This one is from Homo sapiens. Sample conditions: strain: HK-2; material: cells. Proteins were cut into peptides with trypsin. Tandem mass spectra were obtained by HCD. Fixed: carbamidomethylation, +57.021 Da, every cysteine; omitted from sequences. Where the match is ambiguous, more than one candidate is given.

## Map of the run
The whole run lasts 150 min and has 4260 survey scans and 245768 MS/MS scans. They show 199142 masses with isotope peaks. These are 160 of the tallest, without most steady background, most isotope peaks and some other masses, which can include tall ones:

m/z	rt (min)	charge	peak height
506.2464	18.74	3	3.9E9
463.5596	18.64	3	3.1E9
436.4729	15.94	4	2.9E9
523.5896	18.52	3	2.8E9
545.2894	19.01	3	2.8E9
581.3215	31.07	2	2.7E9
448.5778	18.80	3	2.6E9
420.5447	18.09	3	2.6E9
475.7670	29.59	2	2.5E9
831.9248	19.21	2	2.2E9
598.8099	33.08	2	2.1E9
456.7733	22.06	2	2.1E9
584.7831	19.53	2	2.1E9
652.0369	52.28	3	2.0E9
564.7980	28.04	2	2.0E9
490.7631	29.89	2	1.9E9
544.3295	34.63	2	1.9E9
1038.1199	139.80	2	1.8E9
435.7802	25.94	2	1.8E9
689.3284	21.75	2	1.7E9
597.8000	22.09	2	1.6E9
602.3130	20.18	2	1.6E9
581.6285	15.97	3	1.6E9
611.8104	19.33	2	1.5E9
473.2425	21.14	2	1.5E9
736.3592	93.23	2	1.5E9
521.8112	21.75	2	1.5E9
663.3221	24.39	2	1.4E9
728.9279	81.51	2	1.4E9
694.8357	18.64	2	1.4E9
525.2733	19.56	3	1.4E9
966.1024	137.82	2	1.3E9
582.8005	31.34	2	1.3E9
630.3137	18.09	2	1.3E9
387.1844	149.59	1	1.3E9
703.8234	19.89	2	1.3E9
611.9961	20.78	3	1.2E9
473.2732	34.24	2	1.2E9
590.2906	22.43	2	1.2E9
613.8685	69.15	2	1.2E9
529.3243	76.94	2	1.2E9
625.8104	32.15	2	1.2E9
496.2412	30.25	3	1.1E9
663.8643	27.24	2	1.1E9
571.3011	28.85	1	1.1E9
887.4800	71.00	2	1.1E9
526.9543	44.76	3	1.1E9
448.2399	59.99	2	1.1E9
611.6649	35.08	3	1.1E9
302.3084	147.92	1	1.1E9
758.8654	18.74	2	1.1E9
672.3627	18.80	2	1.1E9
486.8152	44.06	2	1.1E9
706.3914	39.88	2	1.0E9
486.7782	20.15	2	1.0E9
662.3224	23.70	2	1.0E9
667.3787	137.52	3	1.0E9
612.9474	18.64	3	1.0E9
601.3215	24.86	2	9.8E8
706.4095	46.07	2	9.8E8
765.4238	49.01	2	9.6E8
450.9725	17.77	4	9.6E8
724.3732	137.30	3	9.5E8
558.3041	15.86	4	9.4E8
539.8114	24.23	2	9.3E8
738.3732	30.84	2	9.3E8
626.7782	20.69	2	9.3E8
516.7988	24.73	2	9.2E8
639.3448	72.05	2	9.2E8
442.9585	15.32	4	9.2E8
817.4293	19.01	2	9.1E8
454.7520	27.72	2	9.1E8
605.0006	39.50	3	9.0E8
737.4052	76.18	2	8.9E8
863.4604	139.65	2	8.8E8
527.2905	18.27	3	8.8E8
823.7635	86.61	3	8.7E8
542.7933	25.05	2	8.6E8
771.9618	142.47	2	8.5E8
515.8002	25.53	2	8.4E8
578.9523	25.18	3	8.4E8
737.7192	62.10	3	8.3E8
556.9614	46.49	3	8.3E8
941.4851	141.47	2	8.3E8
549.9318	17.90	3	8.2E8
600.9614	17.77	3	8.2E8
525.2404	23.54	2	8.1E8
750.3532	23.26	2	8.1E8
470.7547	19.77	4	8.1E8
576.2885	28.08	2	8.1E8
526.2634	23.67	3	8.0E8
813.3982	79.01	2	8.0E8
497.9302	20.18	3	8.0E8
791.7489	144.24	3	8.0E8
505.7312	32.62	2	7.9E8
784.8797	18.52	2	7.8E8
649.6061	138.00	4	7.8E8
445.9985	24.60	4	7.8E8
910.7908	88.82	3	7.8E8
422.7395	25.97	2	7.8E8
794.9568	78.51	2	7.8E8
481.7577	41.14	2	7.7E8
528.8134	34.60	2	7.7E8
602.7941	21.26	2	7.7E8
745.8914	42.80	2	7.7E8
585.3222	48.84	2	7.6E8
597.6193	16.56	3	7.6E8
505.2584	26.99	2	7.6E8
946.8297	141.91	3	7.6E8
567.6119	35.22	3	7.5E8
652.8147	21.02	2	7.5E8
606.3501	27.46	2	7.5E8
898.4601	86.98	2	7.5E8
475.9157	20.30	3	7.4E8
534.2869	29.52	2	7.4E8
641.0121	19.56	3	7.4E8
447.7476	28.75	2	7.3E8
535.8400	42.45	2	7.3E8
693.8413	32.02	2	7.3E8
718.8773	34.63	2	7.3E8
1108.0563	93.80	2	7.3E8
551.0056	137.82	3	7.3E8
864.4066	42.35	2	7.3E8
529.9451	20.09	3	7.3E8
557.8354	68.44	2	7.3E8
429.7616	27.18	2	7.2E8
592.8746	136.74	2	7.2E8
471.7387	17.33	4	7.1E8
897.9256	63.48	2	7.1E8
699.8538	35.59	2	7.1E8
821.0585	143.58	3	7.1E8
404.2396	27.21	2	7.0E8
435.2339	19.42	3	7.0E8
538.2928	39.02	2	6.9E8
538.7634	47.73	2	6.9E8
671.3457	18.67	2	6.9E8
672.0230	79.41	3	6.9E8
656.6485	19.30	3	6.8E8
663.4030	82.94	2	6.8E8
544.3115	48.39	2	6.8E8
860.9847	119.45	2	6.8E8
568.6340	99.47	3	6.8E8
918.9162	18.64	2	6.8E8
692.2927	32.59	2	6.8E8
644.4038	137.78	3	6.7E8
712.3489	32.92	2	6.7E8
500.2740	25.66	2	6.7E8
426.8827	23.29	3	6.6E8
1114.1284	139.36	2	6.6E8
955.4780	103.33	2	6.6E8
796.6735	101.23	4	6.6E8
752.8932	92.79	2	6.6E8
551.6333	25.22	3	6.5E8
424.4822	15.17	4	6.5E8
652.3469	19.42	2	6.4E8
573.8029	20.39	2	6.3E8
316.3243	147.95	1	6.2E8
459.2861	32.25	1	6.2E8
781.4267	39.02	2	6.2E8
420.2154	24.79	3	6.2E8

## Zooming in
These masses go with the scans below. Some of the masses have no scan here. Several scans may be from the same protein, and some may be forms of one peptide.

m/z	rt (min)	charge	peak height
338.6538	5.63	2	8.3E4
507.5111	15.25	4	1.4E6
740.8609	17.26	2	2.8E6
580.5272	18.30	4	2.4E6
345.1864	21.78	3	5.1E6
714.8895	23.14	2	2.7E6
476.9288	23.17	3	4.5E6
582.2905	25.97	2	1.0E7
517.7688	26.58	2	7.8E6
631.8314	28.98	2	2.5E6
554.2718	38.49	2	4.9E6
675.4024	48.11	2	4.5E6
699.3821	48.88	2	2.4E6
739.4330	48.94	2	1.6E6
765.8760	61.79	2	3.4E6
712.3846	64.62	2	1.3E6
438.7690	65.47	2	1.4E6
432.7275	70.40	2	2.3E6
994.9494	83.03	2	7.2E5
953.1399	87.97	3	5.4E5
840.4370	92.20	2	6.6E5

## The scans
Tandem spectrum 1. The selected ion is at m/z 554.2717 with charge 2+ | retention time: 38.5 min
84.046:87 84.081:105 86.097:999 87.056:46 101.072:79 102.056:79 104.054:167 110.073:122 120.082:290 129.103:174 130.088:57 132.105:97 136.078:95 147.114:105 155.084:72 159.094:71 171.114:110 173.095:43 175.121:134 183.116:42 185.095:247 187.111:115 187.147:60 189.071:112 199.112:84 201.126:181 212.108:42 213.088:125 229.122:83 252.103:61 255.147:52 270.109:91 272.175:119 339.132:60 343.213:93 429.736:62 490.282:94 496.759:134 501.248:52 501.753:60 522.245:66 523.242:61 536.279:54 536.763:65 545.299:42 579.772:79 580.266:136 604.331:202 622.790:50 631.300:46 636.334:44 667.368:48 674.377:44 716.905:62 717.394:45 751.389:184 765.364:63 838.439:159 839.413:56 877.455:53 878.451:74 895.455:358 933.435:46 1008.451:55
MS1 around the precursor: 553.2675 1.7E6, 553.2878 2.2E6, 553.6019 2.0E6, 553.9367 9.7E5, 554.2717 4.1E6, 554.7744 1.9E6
Top hit: DPGSFNFAPR, probability 0.99
From: Supervillin (SVIL, O95425)
Labelled peaks: 895.455 (y8), 120.082 (immonium F), 185.095 (a2), 604.331 (y5), 751.389 (y6), 838.439 (y7), 175.121 (y1), 496.759 (y9++), 213.088 (b2), 272.175 (y2), 490.282 (y4), 343.213 (y3), 270.109 (b3), 252.103 (b3-H2O), 339.132 (b4-H2O), 877.455 (y8-H2O), 255.147 (y2-NH3), 87.056 (immonium N), 933.435 (b9)

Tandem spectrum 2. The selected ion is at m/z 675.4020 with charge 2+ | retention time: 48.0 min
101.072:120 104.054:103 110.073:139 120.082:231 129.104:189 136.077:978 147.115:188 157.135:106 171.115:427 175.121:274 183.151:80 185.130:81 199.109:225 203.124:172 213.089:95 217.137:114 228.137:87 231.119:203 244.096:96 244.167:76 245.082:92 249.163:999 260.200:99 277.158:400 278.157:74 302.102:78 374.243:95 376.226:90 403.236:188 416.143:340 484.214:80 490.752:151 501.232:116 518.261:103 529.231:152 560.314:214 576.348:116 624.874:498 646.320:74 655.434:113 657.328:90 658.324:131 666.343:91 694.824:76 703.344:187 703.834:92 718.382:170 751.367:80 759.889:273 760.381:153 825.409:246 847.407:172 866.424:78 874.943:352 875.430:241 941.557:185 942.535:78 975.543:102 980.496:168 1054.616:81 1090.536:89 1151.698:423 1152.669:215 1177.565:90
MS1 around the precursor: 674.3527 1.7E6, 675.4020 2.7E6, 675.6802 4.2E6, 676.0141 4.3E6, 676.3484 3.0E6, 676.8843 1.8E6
Top hit: TPPLGQTPQLGLK, probability 0.99
From: Eukaryotic translation initiation factor 4 gamma 2 (EIF4G2, P78344)
Labelled peaks: 624.874 (y12++), 171.115 (a2), 1151.698 (y11), 199.109 (b2), 129.104 (y1-H2O), 147.115 (y1), 941.557 (y9), 101.072 (immonium Q), 576.348 (y11++), 260.200 (y2), 1054.616 (y10), 278.157 (b3-H2O)

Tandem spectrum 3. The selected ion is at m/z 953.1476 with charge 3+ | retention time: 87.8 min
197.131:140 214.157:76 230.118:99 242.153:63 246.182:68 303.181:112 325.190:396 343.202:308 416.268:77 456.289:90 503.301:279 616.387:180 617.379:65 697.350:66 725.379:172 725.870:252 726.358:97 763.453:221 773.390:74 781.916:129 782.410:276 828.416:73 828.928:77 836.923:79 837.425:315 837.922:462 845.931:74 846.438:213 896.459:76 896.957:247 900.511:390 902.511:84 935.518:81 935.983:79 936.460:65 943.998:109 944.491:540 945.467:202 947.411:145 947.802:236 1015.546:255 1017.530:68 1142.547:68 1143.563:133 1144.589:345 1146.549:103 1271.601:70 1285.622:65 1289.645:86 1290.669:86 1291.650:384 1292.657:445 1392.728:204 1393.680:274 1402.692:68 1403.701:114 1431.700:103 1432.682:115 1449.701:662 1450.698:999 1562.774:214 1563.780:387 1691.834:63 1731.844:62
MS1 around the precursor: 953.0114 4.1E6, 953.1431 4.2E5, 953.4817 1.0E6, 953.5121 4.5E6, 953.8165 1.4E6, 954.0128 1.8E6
Top hit: no peptide assigned

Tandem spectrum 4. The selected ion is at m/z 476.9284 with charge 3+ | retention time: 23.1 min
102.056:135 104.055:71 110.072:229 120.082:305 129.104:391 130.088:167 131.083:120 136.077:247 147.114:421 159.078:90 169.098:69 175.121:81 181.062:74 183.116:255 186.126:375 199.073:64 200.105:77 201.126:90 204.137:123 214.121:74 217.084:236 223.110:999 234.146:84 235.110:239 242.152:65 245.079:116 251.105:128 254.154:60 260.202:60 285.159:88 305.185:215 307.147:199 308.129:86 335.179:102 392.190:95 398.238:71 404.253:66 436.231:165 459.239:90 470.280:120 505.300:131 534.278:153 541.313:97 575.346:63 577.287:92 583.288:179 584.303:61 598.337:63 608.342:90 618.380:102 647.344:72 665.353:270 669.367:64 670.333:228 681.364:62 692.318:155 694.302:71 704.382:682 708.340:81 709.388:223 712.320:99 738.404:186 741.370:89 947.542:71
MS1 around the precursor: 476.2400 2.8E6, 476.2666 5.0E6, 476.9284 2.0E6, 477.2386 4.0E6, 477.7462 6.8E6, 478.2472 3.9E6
Top hit: VGGMHETVLTVTGK, probability 0.99
From: Supervillin (SVIL, O95425)
Labelled peaks: 147.114 (y1), 129.104 (a2), 186.126 (a3), 665.353 (y13++), 110.072 (immonium H), 305.185 (y3), 130.088 (y1-NH3), 102.056 (immonium E), 505.300 (y5), 204.137 (y2), 618.380 (y6), 712.320 (b7), 608.342 (y11++), 214.121 (b3), 694.302 (b7-H2O), 947.542 (y9), 104.055 (immonium M), 404.253 (y4)

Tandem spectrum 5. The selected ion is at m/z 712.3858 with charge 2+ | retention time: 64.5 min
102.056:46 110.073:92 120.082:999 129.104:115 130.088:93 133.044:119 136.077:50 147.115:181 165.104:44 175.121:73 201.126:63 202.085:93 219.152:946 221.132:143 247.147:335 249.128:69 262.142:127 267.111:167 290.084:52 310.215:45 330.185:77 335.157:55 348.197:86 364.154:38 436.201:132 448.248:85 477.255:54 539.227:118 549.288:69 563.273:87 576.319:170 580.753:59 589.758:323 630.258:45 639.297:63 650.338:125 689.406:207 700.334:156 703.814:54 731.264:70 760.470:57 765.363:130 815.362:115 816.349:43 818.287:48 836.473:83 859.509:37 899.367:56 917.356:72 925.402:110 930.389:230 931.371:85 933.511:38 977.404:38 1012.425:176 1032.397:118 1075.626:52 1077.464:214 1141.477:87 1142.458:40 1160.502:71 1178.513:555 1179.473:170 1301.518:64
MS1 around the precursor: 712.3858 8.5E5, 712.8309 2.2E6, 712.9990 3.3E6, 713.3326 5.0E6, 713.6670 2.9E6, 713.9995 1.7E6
Top hit: SNFSEVTLAGLASK, probability 0.35
From: Supervillin (SVIL, O95425), if the peptide is right
Labelled peaks: 120.082 (immonium F), 147.115 (y1), 129.104 (y1-H2O), 202.085 (b2), 130.088 (y1-NH3), 760.470 (y8), 102.056 (immonium E), 859.509 (y9)

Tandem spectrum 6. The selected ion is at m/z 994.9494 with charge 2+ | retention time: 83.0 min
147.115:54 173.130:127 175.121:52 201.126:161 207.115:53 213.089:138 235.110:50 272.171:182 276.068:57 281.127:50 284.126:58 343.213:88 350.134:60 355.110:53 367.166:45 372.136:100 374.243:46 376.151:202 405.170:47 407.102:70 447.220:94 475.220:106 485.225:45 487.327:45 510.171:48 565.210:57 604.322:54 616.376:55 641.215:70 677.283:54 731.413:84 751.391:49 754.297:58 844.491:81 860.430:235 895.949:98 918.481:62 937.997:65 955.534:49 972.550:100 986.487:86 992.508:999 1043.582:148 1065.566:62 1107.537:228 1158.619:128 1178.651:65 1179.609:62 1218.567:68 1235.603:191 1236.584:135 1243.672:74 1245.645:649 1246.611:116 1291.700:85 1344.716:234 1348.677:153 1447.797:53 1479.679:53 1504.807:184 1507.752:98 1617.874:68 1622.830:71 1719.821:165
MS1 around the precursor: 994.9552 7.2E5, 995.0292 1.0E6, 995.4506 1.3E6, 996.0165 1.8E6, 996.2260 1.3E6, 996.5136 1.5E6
Compared with scan 1, this peptide measures about 881.36 Da heavier. The peaks in common include scan 1's y1, y2, y3, y5 and y6.
Top hit: AYDCMLQDPGSFNFAPR, probability 0.99
From: Supervillin (SVIL, O95425)
Labelled peaks: 992.508 (y9), 1107.537 (y10), 1235.603 (y11), 272.171 (y2), 1348.677 (y12), 343.213 (y3), 641.215 (b5), 1218.567 (y11-NH3), 350.134 (b3), 754.297 (b6), 604.322 (y5), 207.115 (a2), 175.121 (y1), 235.110 (b2), 751.391 (y6), 510.171 (b4)

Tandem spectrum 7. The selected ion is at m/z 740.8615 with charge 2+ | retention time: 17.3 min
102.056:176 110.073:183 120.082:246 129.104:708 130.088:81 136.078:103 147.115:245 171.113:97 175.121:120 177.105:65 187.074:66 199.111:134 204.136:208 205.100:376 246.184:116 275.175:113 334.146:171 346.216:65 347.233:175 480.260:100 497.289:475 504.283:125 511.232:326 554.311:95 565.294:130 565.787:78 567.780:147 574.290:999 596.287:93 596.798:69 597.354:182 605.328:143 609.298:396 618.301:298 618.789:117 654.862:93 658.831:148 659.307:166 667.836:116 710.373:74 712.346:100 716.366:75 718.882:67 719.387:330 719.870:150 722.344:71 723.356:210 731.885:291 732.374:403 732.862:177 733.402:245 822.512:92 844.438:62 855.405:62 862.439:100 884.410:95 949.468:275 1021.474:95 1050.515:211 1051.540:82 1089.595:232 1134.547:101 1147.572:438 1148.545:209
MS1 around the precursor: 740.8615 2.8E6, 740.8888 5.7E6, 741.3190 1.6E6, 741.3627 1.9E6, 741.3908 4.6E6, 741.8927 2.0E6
Top hit: FGEPTSEQTGTAAGK, probability 0.99
From: Supervillin (SVIL, O95425)
Labelled peaks: 574.290 (y12++), 129.104 (y1-H2O), 1147.572 (y12), 205.100 (b2), 949.468 (y10), 120.082 (immonium F), 147.115 (y1), 733.402 (y8), 1050.515 (y11), 204.136 (y2), 102.056 (immonium E), 334.146 (b3), 605.328 (y7), 504.283 (y6), 275.175 (y3), 862.439 (y9), 130.088 (y1-NH3), 716.366 (y8-NH3), 177.105 (a2), 346.216 (y4), 844.438 (y9-H2O)

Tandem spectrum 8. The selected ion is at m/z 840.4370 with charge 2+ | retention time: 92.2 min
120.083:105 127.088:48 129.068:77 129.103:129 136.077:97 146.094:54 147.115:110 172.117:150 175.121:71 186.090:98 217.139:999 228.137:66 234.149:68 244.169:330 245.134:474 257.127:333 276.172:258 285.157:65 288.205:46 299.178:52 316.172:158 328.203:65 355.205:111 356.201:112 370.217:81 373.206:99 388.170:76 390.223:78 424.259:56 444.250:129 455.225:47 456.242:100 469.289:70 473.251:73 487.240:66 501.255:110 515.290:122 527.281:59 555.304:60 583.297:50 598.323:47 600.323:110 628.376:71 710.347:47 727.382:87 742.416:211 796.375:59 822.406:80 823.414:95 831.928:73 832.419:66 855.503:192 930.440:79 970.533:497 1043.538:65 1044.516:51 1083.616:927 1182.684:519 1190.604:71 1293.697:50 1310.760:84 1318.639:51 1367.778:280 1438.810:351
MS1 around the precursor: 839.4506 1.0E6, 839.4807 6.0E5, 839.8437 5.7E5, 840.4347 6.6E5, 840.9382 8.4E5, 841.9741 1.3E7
Top hit: DREWLTELFQQSK, probability 0.60
From: Eukaryotic translation initiation factor 4 gamma 2 (EIF4G2, P78344), if the peptide is right
Labelled peaks: 129.103 (y1-H2O), 147.115 (y1), 120.083 (immonium F), 930.440 (b7), 831.928 (parent-NH3++), 1190.604 (b9), 234.149 (y2), 1043.538 (b8), 1318.639 (b10)

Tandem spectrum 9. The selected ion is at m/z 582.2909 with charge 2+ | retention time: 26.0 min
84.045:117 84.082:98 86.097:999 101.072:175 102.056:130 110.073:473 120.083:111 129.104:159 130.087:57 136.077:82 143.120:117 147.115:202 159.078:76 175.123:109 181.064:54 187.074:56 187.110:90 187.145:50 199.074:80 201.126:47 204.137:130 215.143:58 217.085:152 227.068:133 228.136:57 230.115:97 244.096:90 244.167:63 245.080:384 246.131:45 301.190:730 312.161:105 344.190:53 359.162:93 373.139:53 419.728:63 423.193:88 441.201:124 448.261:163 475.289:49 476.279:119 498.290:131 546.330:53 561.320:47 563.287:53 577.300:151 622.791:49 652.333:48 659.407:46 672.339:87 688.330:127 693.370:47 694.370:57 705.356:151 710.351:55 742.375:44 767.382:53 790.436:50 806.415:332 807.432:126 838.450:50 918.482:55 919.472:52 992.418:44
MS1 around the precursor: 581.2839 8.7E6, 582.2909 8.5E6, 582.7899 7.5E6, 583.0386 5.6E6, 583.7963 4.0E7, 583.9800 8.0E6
Top hit: EDITQEFPGK, probability 0.99
From: Eukaryotic translation initiation factor 4 gamma 2 (EIF4G2, P78344)
Labelled peaks: 86.097 (immonium L/I), 301.190 (y3), 245.080 (b2), 806.415 (y7), 147.115 (y1), 101.072 (immonium Q), 448.261 (y4), 129.104 (y1-H2O), 217.085 (a2), 577.300 (y5), 227.068 (b2-H2O), 102.056 (a1), 204.137 (y2), 441.201 (b4-H2O), 84.045 (immonium E-H2O), 120.083 (immonium F), 84.082 (immonium K-NH3), 230.115 (internal-TQ), 359.162 (internal-TQE), 187.110 (y2-NH3), 215.143 (internal-IT), 130.087 (y1-NH3), 187.145 (internal-IT-CO)

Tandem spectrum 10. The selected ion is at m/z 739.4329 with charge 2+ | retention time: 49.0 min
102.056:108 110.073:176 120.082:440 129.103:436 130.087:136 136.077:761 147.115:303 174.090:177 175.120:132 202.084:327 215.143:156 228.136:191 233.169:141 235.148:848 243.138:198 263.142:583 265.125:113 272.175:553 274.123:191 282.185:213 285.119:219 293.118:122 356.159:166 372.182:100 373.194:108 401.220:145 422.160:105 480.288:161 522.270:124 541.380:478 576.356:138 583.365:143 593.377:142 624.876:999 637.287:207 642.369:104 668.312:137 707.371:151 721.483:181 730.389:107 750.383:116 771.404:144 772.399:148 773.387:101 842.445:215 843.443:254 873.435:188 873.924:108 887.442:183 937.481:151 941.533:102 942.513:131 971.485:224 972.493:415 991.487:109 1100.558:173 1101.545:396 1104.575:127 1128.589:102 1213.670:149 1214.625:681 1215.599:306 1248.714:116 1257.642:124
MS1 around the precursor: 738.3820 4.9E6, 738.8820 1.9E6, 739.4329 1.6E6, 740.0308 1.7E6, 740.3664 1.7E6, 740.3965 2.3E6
Top hit: unknown

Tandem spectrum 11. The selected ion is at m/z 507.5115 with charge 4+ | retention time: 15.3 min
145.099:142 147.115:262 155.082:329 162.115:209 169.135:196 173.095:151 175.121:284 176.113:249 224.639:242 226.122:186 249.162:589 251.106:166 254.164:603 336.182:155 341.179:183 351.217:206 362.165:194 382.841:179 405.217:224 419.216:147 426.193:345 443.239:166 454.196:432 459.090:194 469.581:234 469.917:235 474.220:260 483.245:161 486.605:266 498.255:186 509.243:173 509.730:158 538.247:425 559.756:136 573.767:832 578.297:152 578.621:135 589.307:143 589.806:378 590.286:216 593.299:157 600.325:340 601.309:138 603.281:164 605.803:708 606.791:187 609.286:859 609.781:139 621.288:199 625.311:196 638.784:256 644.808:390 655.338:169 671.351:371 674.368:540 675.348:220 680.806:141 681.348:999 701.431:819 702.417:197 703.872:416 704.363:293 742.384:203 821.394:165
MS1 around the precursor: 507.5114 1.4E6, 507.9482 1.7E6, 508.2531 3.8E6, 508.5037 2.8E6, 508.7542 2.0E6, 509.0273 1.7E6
Top hit: YIQSEPVSQDAKPTGHNR, probability 0.90
From: Supervillin (SVIL, O95425)
Labelled peaks: 681.348 (y6), 605.803 (y11++), 249.162 (a2), 703.872 (y13++), 175.121 (y1), 469.917 (y13+++ isotope), 469.581 (y13+++), 405.217 (b3), 621.288 (b5), 498.255 (y9++), 341.179 (y6++), 655.338 (y12++), 603.281 (b5-H2O), 483.245 (y4), 593.299 (a5)

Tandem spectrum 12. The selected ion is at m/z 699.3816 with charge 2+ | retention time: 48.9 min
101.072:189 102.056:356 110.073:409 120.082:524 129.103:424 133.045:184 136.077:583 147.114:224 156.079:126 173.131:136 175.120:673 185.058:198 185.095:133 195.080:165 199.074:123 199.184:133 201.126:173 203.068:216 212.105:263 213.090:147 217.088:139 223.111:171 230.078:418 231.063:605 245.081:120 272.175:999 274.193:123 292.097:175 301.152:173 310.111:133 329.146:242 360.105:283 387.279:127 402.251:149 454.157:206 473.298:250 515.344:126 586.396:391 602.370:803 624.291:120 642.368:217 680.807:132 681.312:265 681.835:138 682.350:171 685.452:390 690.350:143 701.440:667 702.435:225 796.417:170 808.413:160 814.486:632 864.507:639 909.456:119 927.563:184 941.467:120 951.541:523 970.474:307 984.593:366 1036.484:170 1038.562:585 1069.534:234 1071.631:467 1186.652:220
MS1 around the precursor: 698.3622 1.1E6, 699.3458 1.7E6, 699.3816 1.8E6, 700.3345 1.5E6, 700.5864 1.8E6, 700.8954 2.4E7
Top hit: NPDSGLEVLAVQR, probability 0.99
From: ATP-dependent RNA helicase DHX33 (DHX33, Q9H6R0)
Labelled peaks: 175.120 (y1), 814.486 (y7), 1071.631 (y10), 984.593 (y9), 102.056 (immonium E), 212.105 (b2), 1186.652 (y11), 454.157 (b5-NH3), 101.072 (immonium Q), 927.563 (y8), 195.080 (b2-NH3), 402.251 (y3), 310.111 (b3-NH3)

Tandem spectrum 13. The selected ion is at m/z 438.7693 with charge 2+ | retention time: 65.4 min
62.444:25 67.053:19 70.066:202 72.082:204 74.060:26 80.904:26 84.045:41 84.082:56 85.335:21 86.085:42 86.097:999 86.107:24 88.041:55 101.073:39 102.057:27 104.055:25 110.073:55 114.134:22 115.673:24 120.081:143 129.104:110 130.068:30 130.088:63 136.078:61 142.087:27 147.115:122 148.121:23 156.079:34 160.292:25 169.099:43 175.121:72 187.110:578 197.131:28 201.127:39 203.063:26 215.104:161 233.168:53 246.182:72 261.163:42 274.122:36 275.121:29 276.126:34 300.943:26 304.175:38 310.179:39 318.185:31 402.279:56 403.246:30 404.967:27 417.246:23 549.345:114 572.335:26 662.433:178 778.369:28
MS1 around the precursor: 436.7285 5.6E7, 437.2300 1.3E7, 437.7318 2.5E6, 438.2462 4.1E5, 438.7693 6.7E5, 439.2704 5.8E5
Top hit: DVLFGVVK, probability 0.98
From: ATP-dependent RNA helicase DHX33 (DHX33, Q9H6R0)
Labelled peaks: 86.097 (immonium L/I), 187.110 (a2), 72.082 (immonium V), 662.433 (y6), 215.104 (b2), 120.081 (immonium F), 147.115 (y1), 549.345 (y5), 129.104 (y1-H2O), 246.182 (y2), 130.088 (y1-NH3), 84.082 (immonium K-NH3), 402.279 (y4), 88.041 (a1), 233.168 (internal-LF-CO), 261.163 (internal-LF), 310.179 (b3-H2O), 318.185 (internal-LFG), 148.121 (y1 isotope)

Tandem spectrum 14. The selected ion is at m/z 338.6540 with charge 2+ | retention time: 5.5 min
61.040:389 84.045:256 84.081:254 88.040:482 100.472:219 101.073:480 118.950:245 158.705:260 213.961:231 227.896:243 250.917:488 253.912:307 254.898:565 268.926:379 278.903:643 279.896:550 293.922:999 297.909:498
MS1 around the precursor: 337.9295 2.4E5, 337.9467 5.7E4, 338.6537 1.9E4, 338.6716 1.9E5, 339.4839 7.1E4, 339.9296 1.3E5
Top hit: SAGQGQE, probability 0.50
From: Isoform 2 of Solute carrier family 35 member E4 (SLC35E4, Q6ICL7-2), if the peptide is right
Labelled peaks: 84.045 (immonium E-H2O)

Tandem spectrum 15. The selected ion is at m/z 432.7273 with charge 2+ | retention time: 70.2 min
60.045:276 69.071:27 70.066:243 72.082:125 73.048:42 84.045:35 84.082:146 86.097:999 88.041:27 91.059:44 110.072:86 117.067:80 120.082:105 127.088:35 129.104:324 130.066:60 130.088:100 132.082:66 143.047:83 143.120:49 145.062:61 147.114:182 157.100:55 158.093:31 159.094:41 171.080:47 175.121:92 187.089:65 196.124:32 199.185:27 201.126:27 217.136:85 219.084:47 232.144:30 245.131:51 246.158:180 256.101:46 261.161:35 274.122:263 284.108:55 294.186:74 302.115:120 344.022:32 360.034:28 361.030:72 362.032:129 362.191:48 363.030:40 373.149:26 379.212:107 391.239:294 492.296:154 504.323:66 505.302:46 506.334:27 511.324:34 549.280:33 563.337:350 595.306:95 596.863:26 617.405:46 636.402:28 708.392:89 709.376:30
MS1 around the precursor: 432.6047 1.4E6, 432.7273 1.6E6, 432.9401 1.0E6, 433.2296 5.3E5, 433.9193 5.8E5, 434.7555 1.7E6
Top hit: DWAIFGR, probability 0.98
From: Supervillin (SVIL, O95425)
Labelled peaks: 86.097 (immonium L/I), 563.337 (y5), 274.122 (a2), 492.296 (y4), 302.115 (b2), 379.212 (y3), 120.082 (immonium F), 175.121 (y1), 284.108 (b2-H2O), 362.191 (y3-NH3), 159.094 (immonium W), 158.093 (y1-NH3), 232.144 (y2), 88.041 (a1), 373.149 (b3)

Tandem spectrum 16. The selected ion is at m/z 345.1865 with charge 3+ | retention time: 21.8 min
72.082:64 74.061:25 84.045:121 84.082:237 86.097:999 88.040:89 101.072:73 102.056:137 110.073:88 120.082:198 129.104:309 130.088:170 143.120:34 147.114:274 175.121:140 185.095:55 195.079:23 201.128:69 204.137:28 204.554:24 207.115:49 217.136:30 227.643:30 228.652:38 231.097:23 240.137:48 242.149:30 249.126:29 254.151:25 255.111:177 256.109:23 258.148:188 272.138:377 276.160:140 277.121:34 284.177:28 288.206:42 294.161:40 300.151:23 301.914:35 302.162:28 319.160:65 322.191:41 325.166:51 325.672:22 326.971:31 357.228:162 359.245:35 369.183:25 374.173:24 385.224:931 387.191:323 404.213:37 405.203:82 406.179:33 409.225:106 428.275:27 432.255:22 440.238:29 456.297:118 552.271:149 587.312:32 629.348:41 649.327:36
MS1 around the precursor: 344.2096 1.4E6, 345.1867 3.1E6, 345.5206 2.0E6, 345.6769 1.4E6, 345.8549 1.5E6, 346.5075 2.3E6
Top hit: DRLPFEEK, probability 0.99
From: Supervillin (SVIL, O95425)
Labelled peaks: 86.097 (immonium L/I), 385.224 (b3), 272.138 (b2), 387.191 (y3-H2O), 129.104 (y1-H2O), 147.114 (y1), 84.082 (immonium K-NH3), 120.082 (immonium F), 258.148 (y2-H2O), 255.111 (b2-NH3), 130.088 (y1-NH3), 357.228 (a3), 552.271 (y4), 276.160 (y2), 102.056 (immonium E), 84.045 (immonium E-H2O), 88.040 (a1), 405.203 (y3), 325.166 (y5++), 629.348 (b5), 649.327 (y5), 277.121 (internal-FE), 249.126 (internal-FE-CO), 74.061 (y1++), 374.173 (internal-PFE)

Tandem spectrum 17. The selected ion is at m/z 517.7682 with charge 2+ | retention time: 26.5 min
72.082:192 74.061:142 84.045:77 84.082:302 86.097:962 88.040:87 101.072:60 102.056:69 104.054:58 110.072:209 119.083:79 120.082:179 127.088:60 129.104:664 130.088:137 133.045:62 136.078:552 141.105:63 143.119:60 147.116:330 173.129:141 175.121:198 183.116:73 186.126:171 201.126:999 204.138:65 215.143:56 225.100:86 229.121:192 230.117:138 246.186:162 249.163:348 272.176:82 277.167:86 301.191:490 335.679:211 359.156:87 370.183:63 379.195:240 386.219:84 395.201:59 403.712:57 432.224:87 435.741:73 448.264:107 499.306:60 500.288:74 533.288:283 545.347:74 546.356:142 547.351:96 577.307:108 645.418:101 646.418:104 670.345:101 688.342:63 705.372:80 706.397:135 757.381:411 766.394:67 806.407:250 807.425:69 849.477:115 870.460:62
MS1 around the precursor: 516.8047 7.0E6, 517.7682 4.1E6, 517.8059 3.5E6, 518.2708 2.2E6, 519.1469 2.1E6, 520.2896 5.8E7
Against scan 9, the neutral mass is about 129.05 Da lighter. The peaks in common include scan 9's y1, y2, y3, y4, y5 and y7.
Top hit: DITQEFPGK, probability 0.99
From: Eukaryotic translation initiation factor 4 gamma 2 (EIF4G2, P78344)
Labelled peaks: 201.126 (a2), 86.097 (immonium L/I), 129.104 (y1-H2O), 301.191 (y3), 147.116 (y1), 84.082 (immonium K-NH3), 806.407 (y7), 229.121 (b2), 120.082 (immonium F), 186.126 (y2-H2O), 74.061 (immonium T), 130.088 (y1-NH3), 577.307 (y5), 448.264 (y4), 88.040 (a1), 705.372 (y6), 84.045 (immonium E-H2O), 102.056 (immonium E), 204.138 (y2), 688.342 (y6-NH3), 101.072 (immonium Q), 395.201 (y7-NH3++), 403.712 (y7++)

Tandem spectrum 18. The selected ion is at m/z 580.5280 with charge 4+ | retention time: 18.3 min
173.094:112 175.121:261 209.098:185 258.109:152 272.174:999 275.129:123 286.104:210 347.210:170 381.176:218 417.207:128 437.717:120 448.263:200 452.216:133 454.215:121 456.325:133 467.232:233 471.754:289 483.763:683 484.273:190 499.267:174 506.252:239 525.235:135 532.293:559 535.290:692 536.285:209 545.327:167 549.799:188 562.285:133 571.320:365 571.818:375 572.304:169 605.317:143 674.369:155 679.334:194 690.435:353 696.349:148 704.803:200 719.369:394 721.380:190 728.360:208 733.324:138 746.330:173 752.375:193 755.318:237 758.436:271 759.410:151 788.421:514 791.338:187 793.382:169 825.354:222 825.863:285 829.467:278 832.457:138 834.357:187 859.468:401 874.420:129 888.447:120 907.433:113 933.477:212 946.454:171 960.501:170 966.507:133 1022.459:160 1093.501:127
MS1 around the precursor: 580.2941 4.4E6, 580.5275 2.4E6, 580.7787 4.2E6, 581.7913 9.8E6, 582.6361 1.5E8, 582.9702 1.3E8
Top hit: EPLTMHSDREDDTASVSTATR, probability 0.90
From: Kin of IRRE-like protein 1 (KIRREL1, Q96J84)
Labelled peaks: 535.290 (y5), 175.121 (y1), 755.318 (b13-H2O++), 704.803 (b12-H2O++), 791.338 (b14-NH3++), 834.357 (b15-H2O++), 347.210 (y3), 1022.459 (b19++)

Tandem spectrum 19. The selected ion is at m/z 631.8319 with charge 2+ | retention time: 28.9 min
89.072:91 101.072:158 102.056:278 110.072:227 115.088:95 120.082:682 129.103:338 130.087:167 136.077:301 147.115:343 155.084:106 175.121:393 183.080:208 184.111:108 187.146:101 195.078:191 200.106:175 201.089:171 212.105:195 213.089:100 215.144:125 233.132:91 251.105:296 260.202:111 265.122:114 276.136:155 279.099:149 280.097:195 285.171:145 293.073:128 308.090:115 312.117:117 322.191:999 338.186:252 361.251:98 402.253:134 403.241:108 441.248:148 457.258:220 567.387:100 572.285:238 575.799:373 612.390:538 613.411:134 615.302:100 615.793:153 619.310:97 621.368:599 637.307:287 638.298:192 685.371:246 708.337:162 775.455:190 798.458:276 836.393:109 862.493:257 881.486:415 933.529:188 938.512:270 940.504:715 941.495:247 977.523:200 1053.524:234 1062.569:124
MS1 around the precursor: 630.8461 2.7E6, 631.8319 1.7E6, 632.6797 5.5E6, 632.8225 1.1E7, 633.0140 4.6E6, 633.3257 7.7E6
Top hit: EAEASYPILNR, probability 0.99
From: Supervillin (SVIL, O95425)
Labelled peaks: 612.390 (y5), 175.121 (y1), 136.077 (immonium Y), 102.056 (a1), 862.493 (y7), 183.080 (b2-H2O), 775.455 (y6), 933.529 (y8), 201.089 (b2), 402.253 (y3), 1062.569 (y9)

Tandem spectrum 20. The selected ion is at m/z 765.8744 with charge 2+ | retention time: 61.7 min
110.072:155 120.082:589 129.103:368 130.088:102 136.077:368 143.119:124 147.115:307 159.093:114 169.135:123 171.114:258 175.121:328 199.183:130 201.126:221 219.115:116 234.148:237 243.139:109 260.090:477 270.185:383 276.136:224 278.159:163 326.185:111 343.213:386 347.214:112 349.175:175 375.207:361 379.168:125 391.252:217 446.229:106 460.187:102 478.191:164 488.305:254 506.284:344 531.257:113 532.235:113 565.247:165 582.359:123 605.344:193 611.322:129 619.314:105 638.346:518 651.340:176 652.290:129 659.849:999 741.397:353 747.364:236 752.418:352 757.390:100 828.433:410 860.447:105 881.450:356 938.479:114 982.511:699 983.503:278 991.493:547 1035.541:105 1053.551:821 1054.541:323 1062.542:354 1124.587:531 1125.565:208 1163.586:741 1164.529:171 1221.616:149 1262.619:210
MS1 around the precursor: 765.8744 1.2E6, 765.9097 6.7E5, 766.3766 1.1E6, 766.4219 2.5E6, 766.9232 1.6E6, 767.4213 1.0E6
Top hit: SGDFAATEFVYPAR, probability 0.99
From: Supervillin (SVIL, O95425)
Labelled peaks: 1053.551 (y9), 982.511 (y8), 120.082 (immonium F), 1124.587 (y10), 260.090 (b3), 343.213 (y3), 136.077 (immonium Y), 881.450 (y7), 752.418 (y6), 506.284 (y4), 175.121 (y1), 605.344 (y5), 326.185 (y3-NH3), 1035.541 (y9-H2O), 460.187 (b5-H2O)

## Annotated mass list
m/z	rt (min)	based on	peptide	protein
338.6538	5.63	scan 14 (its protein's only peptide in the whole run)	SAGQGQE (only a guess)	SLC35E4, if the peptide is right (rests on one peptide)
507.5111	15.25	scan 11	YIQSEPVSQDAKPTGHNR	SVIL
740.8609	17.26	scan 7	FGEPTSEQTGTAAGK	SVIL
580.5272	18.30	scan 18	EPLTMHSDREDDTASVSTATR	KIRREL1
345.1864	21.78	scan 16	DRLPFEEK	SVIL
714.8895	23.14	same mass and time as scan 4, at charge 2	VGGMHETVLTVTGK	SVIL
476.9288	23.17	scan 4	VGGMHETVLTVTGK	SVIL
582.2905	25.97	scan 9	EDITQEFPGK	EIF4G2
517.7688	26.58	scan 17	DITQEFPGK	EIF4G2
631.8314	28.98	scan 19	EAEASYPILNR	SVIL
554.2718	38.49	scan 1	DPGSFNFAPR	SVIL
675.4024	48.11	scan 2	TPPLGQTPQLGLK	EIF4G2
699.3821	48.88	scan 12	NPDSGLEVLAVQR	DHX33
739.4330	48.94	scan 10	unassigned	-
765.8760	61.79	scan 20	SGDFAATEFVYPAR	SVIL
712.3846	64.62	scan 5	SNFSEVTLAGLASK (only a guess)	SVIL, if the peptide is right
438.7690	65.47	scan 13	DVLFGVVK	DHX33
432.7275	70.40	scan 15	DWAIFGR	SVIL
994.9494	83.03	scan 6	AYDCMLQDPGSFNFAPR	SVIL
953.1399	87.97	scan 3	unassigned	-
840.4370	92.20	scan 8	DREWLTELFQQSK (uncertain)	EIF4G2, if the peptide is right

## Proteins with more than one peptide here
- Scans 1, 4, 6, 7, 11, 15, 16, 19 and 20: 9 peptides of Supervillin (SVIL, O95425). These scans cover residues 518-535, 971-981, 1033-1040, 1058-1072, 1281-1294, 1659-1665, 1986-2002 and 2010-2023 of its 2214 residues. Scan 5 may belong here too.
- Scans 2, 9 and 17: 3 peptides of Eukaryotic translation initiation factor 4 gamma 2 (EIF4G2, P78344). These scans cover residues 508-520 and 871-880 of its 907 residues. Scan 8 may belong here too.
- Scans 12 and 13: 2 peptides of ATP-dependent RNA helicase DHX33 (DHX33, Q9H6R0). These scans cover residues 204-211 and 381-393 of its 707 residues.